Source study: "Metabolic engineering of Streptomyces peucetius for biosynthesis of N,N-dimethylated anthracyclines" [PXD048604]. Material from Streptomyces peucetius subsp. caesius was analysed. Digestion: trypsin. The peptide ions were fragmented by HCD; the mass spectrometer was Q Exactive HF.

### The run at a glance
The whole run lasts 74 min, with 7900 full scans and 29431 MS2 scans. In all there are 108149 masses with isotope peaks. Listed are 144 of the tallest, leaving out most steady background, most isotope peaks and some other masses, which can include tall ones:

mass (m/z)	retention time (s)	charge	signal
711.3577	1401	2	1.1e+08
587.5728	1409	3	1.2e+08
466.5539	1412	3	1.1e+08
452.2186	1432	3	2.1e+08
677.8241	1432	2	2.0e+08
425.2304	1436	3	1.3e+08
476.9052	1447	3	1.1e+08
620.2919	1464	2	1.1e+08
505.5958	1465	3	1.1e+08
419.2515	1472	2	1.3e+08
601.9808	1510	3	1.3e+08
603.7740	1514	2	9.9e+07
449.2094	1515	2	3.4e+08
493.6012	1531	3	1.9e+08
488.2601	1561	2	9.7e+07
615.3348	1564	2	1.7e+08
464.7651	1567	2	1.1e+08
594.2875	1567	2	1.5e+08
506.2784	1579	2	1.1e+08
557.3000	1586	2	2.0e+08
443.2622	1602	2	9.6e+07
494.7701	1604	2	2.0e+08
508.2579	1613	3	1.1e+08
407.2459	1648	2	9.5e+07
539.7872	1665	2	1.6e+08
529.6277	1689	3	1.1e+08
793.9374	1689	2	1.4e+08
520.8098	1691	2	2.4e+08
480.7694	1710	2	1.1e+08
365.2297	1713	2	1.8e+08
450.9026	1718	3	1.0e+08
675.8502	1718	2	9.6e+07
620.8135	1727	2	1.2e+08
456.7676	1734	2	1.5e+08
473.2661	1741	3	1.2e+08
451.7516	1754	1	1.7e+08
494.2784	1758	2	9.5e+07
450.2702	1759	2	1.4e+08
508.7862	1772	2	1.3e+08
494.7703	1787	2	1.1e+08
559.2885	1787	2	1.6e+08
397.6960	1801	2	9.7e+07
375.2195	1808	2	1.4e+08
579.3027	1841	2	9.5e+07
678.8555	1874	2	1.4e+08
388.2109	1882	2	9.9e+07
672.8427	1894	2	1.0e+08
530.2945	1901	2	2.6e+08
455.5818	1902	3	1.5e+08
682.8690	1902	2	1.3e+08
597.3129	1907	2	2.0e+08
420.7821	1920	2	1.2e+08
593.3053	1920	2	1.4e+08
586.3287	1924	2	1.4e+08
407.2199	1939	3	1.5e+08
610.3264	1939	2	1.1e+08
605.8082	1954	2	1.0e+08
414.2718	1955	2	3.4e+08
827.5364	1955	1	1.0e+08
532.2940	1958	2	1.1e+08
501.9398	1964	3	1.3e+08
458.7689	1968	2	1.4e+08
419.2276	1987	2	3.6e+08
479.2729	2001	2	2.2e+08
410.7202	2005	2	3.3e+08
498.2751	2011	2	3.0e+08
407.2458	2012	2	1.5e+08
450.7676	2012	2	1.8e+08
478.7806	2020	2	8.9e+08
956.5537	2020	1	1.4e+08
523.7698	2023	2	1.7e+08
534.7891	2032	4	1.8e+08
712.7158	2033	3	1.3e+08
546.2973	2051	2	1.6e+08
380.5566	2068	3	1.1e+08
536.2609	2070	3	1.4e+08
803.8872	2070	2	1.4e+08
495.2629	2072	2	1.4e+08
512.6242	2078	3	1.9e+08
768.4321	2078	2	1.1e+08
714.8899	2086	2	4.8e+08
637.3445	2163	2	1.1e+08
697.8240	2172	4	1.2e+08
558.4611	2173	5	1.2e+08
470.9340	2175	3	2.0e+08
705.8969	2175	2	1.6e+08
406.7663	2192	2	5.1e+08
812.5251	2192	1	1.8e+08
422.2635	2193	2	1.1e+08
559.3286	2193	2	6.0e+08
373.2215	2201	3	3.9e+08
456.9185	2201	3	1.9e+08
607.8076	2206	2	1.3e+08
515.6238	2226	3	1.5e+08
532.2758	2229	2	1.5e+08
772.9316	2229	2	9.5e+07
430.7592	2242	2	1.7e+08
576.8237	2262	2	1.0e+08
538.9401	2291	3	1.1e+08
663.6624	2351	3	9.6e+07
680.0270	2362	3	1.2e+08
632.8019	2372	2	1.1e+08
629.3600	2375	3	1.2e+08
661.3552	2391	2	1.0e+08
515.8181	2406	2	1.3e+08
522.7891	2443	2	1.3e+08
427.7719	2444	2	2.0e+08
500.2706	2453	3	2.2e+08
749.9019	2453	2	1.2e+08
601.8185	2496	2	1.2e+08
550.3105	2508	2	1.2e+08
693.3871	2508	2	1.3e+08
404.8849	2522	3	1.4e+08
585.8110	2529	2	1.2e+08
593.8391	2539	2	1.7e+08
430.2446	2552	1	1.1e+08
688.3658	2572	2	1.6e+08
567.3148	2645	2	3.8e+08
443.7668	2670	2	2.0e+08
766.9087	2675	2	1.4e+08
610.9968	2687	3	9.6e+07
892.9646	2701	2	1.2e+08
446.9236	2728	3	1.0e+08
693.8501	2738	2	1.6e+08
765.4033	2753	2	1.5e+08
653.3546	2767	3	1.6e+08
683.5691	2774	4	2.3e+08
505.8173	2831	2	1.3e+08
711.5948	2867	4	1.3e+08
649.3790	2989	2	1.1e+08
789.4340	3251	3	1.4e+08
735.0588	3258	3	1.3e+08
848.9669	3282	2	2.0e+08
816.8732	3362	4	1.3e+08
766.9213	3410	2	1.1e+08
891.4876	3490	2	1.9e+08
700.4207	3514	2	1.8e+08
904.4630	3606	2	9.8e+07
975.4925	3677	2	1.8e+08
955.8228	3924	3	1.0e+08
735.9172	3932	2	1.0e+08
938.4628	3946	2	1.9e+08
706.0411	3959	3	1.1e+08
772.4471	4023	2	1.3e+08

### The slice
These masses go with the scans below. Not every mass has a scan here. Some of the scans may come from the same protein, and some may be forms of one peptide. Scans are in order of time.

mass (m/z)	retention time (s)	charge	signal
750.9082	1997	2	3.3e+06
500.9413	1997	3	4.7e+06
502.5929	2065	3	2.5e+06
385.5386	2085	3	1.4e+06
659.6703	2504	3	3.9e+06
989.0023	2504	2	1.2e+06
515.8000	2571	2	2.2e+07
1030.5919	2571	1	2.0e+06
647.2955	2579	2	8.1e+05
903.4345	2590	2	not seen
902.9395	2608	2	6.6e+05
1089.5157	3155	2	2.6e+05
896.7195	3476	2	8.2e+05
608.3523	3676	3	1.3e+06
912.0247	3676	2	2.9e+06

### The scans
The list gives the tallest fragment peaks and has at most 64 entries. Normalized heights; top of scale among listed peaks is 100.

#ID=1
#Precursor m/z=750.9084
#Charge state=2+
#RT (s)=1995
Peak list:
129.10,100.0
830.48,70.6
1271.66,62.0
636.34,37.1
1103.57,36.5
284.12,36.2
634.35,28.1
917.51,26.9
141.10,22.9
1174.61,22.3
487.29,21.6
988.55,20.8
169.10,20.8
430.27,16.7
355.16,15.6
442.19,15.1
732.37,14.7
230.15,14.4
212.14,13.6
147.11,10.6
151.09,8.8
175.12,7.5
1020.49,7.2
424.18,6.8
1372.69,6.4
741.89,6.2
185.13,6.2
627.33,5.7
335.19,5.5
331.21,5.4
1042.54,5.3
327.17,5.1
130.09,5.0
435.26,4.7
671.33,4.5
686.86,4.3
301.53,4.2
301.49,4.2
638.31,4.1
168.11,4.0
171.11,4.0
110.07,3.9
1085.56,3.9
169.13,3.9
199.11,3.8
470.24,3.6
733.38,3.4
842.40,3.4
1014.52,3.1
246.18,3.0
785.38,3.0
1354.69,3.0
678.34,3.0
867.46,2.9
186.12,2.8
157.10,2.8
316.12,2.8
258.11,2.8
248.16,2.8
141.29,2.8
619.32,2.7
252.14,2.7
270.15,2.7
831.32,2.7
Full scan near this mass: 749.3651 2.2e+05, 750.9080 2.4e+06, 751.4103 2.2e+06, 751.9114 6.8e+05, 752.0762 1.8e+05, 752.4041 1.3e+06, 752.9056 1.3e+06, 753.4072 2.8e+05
Annotation: y1 +K (147.11), y2 +V (246.18), y4 +PS (430.27), y5 +G (487.29), y6 +F (634.35), y8 +PV (830.48), y9 +S (917.51), y10 +A (988.55), y11 +D (1103.57), y12 +A (1174.61), y13 +P (1271.66), y13++ (636.34), y14++ +T (686.86), b2 +KT (230.15), b7 (671.33), b9 +PV (867.46), b10 +F (1014.52), b14 (1354.69), y1-H2O (129.10), y1-NH3 (130.09), y11-H2O (1085.56), y13-H2O++ (627.33), y14-NH3++ (678.34), b2-H2O (212.14), b7-H2O++ (327.17), b13-H2O++ (619.32), precursor-H2O++ (741.89), int PA-CO (141.10), int PA (169.10), int TP-CO (171.11), int TP (199.11), int TPA-H2O (252.14), int ADA (258.11), int TPA (270.15), int PAD (284.12), int PADA (355.16), int PADAS (442.19)
Ranking: {"KTPADASPVFGPSVK": 0.99}

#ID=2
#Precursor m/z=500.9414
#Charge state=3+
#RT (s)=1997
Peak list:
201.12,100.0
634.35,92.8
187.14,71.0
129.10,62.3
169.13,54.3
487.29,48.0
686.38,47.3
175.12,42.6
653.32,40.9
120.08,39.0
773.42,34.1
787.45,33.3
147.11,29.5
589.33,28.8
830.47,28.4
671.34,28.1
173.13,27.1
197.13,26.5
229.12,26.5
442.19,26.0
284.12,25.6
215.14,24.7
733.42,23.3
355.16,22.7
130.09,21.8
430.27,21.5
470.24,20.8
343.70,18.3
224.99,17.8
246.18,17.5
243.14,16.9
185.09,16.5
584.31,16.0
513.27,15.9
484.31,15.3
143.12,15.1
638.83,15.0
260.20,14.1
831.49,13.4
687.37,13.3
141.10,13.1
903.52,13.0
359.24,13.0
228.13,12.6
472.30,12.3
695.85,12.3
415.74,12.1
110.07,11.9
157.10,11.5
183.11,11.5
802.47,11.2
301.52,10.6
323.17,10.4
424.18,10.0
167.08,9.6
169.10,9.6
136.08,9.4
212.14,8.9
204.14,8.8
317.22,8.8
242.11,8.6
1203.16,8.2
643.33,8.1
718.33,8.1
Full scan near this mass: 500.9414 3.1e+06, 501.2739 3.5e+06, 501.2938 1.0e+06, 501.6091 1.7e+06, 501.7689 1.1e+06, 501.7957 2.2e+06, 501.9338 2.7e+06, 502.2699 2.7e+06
The same neutral mass as scan 1, in a different charge state and at about the same time. Shared peaks include that scan's b7, y1, y2, y4, y5, y6 and y8.
Annotation: y1 +K (147.11), y2 +V (246.18), y4 +PS (430.27), y5 +G (487.29), y6 +F (634.35), y7 +V (733.42), y8 +P (830.47), y8++ (415.74), b5 (513.27), b6 +A (584.31), b7 +S (671.34), y1-H2O (129.10), y1-NH3 (130.09), b2-H2O (212.14), b7-H2O (653.32), int GPS (242.11), int PAD (284.12), int PADA (355.16), int PADAS (442.19), Imm-F (120.08)
Ranking: {"KTPADASPVFGPSVK": 0.99}

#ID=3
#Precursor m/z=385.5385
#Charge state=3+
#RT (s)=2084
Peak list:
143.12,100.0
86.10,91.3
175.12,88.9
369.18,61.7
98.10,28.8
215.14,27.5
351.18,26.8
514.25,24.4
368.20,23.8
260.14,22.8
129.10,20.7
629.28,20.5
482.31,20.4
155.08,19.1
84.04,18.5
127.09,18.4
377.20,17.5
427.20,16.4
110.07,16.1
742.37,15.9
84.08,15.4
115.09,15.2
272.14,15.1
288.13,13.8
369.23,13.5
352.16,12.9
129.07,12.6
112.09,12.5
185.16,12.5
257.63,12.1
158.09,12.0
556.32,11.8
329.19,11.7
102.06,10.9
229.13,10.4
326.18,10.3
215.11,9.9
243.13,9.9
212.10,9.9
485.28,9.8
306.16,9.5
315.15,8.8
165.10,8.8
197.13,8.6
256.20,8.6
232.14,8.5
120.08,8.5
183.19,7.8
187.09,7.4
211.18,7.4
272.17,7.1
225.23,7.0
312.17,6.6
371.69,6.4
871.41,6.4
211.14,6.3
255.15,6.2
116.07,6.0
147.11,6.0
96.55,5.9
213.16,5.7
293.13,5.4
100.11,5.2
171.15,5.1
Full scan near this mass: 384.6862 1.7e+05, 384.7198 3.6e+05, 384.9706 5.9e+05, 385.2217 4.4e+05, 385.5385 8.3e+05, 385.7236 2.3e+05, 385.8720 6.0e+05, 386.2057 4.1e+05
Annotation: y1 +R (175.12), y2 +P (272.17), y3 +P (369.23), y4 +L (482.31), y8 (871.41), b2 +LV (213.16), y1-NH3 (158.09), y2-NH3 (255.15), y8-H2O++ (427.20), a2 (185.16), a3 (256.20), Imm-L/I (86.10), Imm-R-NH3 (112.09)
Ranking: {"LVADGC[+57.0215]GLPPR": 0.90}

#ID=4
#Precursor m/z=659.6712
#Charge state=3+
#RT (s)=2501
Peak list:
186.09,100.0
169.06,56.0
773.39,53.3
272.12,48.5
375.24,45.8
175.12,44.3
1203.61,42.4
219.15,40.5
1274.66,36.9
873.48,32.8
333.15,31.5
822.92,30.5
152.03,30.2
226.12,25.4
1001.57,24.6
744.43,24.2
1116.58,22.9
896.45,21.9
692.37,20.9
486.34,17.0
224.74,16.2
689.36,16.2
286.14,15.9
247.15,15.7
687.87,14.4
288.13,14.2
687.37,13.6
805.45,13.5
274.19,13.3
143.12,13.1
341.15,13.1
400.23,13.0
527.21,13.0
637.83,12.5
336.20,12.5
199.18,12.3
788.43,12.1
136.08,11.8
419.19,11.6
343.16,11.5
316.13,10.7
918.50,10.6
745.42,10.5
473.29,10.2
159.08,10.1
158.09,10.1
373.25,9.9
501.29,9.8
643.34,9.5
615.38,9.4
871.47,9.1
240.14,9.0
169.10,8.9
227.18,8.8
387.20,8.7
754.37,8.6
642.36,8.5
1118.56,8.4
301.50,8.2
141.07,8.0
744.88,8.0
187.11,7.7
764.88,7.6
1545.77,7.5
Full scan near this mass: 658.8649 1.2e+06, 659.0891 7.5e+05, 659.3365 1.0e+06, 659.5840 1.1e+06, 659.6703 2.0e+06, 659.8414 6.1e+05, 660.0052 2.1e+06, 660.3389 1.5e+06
Annotation: y1 +R (175.12), y2 +V (274.19), y3 +V (373.25), y4 +L (486.34), y5 +E (615.38), y6 +E (744.43), y7 +E (873.48), y8 +K (1001.57), y8++ (501.29), y9 +D (1116.58), y10 +S (1203.61), y11 +A (1274.66), y11++ (637.83), y12++ +V (687.37), y13++ +D (744.88), y14 +G (1545.77), y14++ (773.39), y15++ +V (822.92), y16++ +F (896.45), b2 +GQ (186.09), b3 +F (333.15), y14-NH3++ (764.88), b2-NH3 (169.06), b3-NH3 (316.13), a2 (158.09), int AS-H2O (141.07), int AS (159.08), int FV-CO (219.15), int FV (247.15), int VGD (272.12), int DVA (286.14), int GDVA (343.16), int FVGD (419.19), y12++ isotope (687.87)
Ranking: {"GQFVGDVASDKEEELVVR": 0.99}

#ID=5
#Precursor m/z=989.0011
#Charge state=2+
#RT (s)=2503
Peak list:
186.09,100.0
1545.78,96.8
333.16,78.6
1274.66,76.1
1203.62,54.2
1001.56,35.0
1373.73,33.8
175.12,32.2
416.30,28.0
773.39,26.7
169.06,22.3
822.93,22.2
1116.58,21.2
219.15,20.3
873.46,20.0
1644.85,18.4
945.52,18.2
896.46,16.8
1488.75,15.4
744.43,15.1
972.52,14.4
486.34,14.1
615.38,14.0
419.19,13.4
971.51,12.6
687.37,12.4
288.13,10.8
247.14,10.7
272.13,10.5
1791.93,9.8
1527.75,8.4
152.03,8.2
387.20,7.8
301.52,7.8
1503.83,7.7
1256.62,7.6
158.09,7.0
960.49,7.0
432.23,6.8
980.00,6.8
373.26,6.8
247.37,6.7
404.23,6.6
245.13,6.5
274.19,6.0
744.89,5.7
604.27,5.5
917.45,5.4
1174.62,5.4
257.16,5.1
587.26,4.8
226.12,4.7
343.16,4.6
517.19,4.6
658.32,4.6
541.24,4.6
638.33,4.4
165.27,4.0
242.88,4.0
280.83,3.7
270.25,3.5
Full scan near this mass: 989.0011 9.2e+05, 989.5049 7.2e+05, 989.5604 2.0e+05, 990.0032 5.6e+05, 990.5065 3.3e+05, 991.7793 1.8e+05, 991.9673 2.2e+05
The same neutral mass as scan 4, at another charge and at about the same time. The peaks in common include scan 4's y8, y10, y11, y12++, y14, y14++, y15++ and y16++.
Annotation: y1 +R (175.12), y2 +V (274.19), y3 +V (373.26), y4 +L (486.34), y5 +E (615.38), y6 +E (744.43), y8 +KE (1001.56), y10 +SD (1203.62), y11 +A (1274.66), y12 +V (1373.73), y12++ (687.37), y13 +D (1488.75), y14 +G (1545.78), y14++ (773.39), y15 +V (1644.85), y15++ (822.93), y16 +F (1791.93), y16++ (896.46), y17++ +Q (960.49), b2 +GQ (186.09), b3 +F (333.16), b4 +V (432.23), b6 +GD (604.27), y2-NH3 (257.16), y14-H2O (1527.75), b2-NH3 (169.06), a2 (158.09), a4 (404.23), precursor-H2O++ (980.00), int FV-CO (219.15), int FV (247.14), int VGD (272.13), int GDVA (343.16), int FVGD (419.19)
Ranking: {"GQFVGDVASDKEEELVVR": 0.99}

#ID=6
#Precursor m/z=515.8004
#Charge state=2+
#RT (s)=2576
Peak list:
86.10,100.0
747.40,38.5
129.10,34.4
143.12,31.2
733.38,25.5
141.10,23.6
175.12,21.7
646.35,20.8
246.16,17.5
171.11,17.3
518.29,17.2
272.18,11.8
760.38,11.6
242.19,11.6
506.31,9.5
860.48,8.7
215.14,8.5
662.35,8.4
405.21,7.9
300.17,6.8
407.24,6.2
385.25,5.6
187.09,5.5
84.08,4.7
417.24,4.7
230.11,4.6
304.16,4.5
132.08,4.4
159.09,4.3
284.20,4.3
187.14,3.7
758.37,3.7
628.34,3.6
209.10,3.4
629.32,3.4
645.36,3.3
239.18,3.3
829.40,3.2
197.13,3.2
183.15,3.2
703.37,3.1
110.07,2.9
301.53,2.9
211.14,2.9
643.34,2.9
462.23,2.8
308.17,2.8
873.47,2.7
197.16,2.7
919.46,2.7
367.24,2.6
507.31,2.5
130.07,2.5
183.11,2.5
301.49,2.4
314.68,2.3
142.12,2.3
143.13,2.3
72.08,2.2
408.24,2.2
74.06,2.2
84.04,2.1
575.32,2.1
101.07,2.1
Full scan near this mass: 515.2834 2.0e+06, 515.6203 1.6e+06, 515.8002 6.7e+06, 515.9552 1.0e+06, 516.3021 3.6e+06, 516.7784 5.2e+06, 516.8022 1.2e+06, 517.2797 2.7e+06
Annotation: y1 +R (175.12), y2 +E (304.16), y3 +T (405.21), y4 +L (518.29), y5 +Q (646.35), y6 +T (747.40), y7 +I (860.48), b2 +GL (171.11), b3 +I (284.20), y5-H2O (628.34), y5-NH3 (629.32), y5-H2O++ (314.68), b4-H2O (367.24), a2 (143.12), int IT-CO (187.14), int IT-H2O (197.13), int IT (215.14), int TQ (230.11), Imm-T (74.06), Imm-E-H2O (84.04), Imm-L/I (86.10), Imm-Q (101.07)
Ranking: {"GLITQLTER": 0.99}
Looks chimeric with: LWASLTDAR [z=2] - y2 (246.16), b2 (300.17), y4 (462.23), y5 (575.32), y6 (662.35), y7 (733.38), y8 (919.46)

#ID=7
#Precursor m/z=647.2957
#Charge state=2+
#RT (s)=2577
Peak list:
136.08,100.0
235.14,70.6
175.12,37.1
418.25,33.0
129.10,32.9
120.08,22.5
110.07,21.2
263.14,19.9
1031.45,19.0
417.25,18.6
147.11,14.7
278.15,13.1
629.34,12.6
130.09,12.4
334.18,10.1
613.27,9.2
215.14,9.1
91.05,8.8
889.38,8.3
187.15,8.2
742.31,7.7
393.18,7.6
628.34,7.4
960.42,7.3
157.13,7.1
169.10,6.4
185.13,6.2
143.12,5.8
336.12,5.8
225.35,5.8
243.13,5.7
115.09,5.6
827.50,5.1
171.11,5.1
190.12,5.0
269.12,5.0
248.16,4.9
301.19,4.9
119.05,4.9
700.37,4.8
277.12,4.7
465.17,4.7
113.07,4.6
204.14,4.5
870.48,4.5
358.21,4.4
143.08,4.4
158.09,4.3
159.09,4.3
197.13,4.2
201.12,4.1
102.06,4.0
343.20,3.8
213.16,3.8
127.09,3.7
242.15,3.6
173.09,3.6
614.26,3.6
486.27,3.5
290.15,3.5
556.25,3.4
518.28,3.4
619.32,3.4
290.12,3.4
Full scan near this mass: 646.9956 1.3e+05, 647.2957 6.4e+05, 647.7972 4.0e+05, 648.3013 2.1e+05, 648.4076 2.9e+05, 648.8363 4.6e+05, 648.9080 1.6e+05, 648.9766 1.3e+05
Annotation: y1 +K (147.11), y2 +M (278.15), y3 +D (393.18), y4 +Y (556.25), y5 +G (613.27), y6 +E (742.31), y7 +F (889.38), y8 +A (960.42), y9 +A (1031.45), b2 +YV (263.14), b3 +A (334.18), y1-H2O (129.10), y1-NH3 (130.09), a2 (235.14), int AA-CO (115.09), int AA (143.08), int VA-CO (143.12), int VA (171.11), int VAA (242.15), int FE (277.12), int AAF (290.15), int GYD (336.12), int EGYD (465.17), Imm-E (102.06), Imm-F (120.08), Imm-Y (136.08)
Ranking: {"YVAAFEGYDMK": 0.99}
Source protein: Sigma-70 family RNA polymerase sigma factor (OGH68_22905, A0ABY6IAJ2)

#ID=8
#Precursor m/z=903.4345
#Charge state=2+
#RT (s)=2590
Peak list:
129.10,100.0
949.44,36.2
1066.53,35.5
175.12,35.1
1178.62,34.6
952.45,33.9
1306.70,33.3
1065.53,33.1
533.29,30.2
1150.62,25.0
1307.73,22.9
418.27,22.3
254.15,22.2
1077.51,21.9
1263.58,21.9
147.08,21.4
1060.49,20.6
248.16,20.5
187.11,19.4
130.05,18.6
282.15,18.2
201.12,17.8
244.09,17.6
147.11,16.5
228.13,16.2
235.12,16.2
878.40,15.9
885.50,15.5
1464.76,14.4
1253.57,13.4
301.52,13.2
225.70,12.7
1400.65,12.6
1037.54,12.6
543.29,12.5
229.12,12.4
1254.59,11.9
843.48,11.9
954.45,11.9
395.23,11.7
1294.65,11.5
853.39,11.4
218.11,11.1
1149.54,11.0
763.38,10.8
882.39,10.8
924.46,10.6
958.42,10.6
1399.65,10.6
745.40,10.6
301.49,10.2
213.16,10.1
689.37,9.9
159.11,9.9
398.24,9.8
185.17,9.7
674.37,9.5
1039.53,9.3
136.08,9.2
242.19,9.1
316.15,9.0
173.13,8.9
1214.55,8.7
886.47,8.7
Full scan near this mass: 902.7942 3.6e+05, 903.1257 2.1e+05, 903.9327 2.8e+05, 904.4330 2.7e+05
Annotation: y1 +K (147.11), y4 +GTL (418.27), y5 +N[+0.9840] (533.29), y7 +TE (763.38), y8 +D (878.40), y9 +A (949.44), y10 +Q (1077.51), y11 +W (1263.58), b2 +VS (187.11), b5 +IDQ (543.29), y1-H2O (129.10), y2-H2O (242.19), y10-NH3 (1060.49), a2 (159.11), int SID (316.15)
Ranking: {"VSIDQWQADTEN[+0.9840]GTLK": 0.99}

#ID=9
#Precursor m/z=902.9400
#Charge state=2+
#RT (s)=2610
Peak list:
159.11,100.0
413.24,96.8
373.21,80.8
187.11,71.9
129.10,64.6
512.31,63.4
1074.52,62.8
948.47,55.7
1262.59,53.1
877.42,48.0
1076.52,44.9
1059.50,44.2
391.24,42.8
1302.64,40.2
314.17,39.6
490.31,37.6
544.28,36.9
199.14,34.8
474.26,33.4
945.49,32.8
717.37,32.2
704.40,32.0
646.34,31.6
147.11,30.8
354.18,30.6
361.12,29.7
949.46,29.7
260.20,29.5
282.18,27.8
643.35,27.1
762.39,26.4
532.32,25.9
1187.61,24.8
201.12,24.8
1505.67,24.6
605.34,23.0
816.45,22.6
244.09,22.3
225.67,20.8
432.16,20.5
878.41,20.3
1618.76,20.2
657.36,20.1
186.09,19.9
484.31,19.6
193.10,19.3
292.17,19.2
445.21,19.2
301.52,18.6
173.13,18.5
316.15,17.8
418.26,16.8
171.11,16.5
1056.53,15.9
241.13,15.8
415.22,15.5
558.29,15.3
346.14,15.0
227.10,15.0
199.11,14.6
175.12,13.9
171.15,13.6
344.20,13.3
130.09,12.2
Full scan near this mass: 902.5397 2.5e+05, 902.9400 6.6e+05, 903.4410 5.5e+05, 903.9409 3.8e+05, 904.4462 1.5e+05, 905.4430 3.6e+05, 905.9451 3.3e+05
Relative to scan 8, the neutral mass is about 0.99 Da lighter. Recurring here: that scan's b2, y1 and y4. Shifted by that mass: scan 8's y5 to 532.32, y7 to 762.39, y8 to 877.42, y9 to 948.47, y10 to 1076.52.
Annotation: y1 +K (147.11), y2 +L (260.20), y4 +GT (418.26), y5 +N (532.32), y7 +TE (762.39), y8 +D (877.42), y9 +A (948.47), y10 +Q (1076.52), y11 +W (1262.59), y13 +DQ (1505.67), y14 +I (1618.76), b2 +VS (187.11), b4 +ID (415.22), y1-H2O (129.10), y1-NH3 (130.09), y6-H2O (643.35), y10-NH3 (1059.50), b3-H2O (282.18), a2 (159.11)
Ranking: {"VSIDQWQADTENGTLK": 0.99}

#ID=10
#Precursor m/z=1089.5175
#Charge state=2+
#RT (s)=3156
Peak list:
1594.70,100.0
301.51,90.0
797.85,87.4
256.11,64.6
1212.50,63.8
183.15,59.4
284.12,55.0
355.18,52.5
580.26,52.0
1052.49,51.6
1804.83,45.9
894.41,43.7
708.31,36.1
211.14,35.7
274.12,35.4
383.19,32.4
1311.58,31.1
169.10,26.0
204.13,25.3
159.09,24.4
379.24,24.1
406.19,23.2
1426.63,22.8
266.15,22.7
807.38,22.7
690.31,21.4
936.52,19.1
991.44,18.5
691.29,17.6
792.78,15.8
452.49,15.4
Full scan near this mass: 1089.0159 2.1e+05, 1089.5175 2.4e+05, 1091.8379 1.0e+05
Annotation: y2 +GK (204.13), y4 +SD (406.19), y6 +SS (580.26), y7 +Q (708.31), y8 +V (807.38), y9 +S (894.41), y11 +SA (1052.49), y12 +C[+57.0215] (1212.50), y13 +V (1311.58), y14 +D (1426.63), y16 +PA (1594.70), y16++ (797.85), y18 +PL (1804.83), b2 +WS (274.12), y7-H2O (690.31), y7-NH3 (691.29), b2-H2O (256.11), b3-H2O (355.18), int PA (169.10), int PL-CO (183.15), int PL (211.14), int PAD (284.12), int PLPA (379.24), int PADV (383.19), Imm-W (159.09)
Ranking: {"WSVPLPADVC[+57.0215]SASVQSSSDGK with an M+1 precursor": 0.99}

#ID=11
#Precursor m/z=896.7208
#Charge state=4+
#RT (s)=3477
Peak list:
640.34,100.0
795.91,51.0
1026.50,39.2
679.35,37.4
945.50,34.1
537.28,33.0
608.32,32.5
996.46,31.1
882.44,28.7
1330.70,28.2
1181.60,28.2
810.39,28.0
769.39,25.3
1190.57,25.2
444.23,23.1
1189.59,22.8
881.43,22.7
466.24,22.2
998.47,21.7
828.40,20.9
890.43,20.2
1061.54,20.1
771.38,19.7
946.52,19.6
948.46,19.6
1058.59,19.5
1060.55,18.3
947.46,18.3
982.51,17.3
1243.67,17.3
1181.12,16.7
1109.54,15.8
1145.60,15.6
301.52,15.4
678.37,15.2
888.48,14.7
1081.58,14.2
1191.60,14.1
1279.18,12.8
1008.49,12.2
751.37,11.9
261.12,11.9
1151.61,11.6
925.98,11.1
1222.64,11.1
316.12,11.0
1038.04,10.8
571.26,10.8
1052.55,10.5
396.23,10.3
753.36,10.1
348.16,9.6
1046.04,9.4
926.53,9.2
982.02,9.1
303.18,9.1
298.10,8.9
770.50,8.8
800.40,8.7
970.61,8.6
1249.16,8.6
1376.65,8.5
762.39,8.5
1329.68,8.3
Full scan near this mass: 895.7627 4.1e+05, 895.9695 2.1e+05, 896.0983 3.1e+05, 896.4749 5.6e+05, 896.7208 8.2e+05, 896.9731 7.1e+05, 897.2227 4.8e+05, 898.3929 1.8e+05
Annotation: y4 (444.23), y6 +PV (640.34), y7 +E (769.39), y17++ (982.02), y18++ +Q (1046.04), y19++ +A (1081.58), y20++ +Q (1145.60), y21++ +A (1181.12), y23++ +PV (1279.18), y24++ +T (1329.68), b5 (571.26), b7 +LS (771.38), b8 +G (828.40), b10 +PT (1026.50), b12 +PV (1222.64), b20++ (1038.04), y7-H2O (751.37), b7-H2O (753.36), b8-H2O (810.39), b10-H2O (1008.49), b24-H2O++ (1249.16), int PVAQ (396.23)
Ranking: {"ARPMDLSGPTPVAQAQLNARPEITWLEPVPDGR with an M+1 precursor": 0.90}
Source protein: Sigma-70 family RNA polymerase sigma factor (OGH68_22905, A0ABY6IAJ2)

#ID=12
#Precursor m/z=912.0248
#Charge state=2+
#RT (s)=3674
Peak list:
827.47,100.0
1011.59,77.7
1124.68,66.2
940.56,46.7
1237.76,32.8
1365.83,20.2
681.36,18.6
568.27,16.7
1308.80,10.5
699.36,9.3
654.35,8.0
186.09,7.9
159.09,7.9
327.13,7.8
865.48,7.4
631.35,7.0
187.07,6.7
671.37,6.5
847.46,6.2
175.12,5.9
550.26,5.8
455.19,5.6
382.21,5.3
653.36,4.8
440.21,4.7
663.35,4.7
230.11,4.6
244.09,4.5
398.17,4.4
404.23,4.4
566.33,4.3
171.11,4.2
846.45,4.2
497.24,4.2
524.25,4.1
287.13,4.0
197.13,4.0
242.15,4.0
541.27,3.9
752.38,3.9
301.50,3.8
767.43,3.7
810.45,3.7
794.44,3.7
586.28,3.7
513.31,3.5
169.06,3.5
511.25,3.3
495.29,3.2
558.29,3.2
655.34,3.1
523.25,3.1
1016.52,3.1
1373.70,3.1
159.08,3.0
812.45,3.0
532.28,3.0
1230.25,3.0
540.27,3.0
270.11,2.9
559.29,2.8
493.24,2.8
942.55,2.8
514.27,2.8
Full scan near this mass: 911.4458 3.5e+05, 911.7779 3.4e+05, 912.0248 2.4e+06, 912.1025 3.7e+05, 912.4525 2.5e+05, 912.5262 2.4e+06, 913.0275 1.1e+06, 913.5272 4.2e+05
Annotation: y1 +R (175.12), y4 +SAA (404.23), y5 +Q (532.28), y6 +V (631.35), y8 +PV (827.47), y9 +L (940.56), y10 +A (1011.59), y11 +L (1124.68), y12 +L (1237.76), y13 +A (1308.80), y14 +G (1365.83), b2 +LG (171.11), b7 (586.28), b8 +L (699.36), b9 +L (812.45), y5-H2O (514.27), y8-NH3 (810.45), b5-H2O (440.21), b6-H2O (497.24), b7-H2O (568.27), b8-H2O (681.36), b9-H2O (794.44), b10-H2O (865.48), a7 (558.29), a8 (671.37), int GT (159.08), int GE-H2O (169.06), int GE (187.07), int PV (197.13), int TGA (230.11), int GAL (242.15), int GEG (244.09), int QSA (287.13)
Ranking: {"LGEGTGALLALPVVQSAAR": 0.99}

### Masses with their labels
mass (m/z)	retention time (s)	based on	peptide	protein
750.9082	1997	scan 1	KTPADASPVFGPSVK	-
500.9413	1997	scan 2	KTPADASPVFGPSVK	-
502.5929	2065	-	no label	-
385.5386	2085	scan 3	LVADGC[+57.0215]GLPPR	-
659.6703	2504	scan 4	GQFVGDVASDKEEELVVR	-
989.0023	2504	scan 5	GQFVGDVASDKEEELVVR	-
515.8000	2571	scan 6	GLITQLTER	-
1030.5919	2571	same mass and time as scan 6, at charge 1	GLITQLTER	-
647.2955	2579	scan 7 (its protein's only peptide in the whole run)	YVAAFEGYDMK	Sigma-70 family RNA polymerase sigma factor (A0ABY6IAJ2) (rests on one peptide)
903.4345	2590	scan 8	VSIDQWQADTEN[+0.9840]GTLK	-
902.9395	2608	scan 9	VSIDQWQADTENGTLK	-
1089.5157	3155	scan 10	WSVPLPADVC[+57.0215]SASVQSSSDGK with an M+1 precursor	-
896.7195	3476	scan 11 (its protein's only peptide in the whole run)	ARPMDLSGPTPVAQAQLNARPEITWLEPVPDGR with an M+1 precursor	Sigma-70 family RNA polymerase sigma factor (A0ABY6IAJ2) (rests on one peptide)
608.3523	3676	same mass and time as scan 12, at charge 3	LGEGTGALLALPVVQSAAR	-
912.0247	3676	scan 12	LGEGTGALLALPVVQSAAR	-

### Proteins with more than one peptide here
- Scans 7 and 11: 2 peptides of Sigma-70 family RNA polymerase sigma factor (OGH68_22905, A0ABY6IAJ2). These scans cover residues 82-114 and 211-221 of its 334 residues.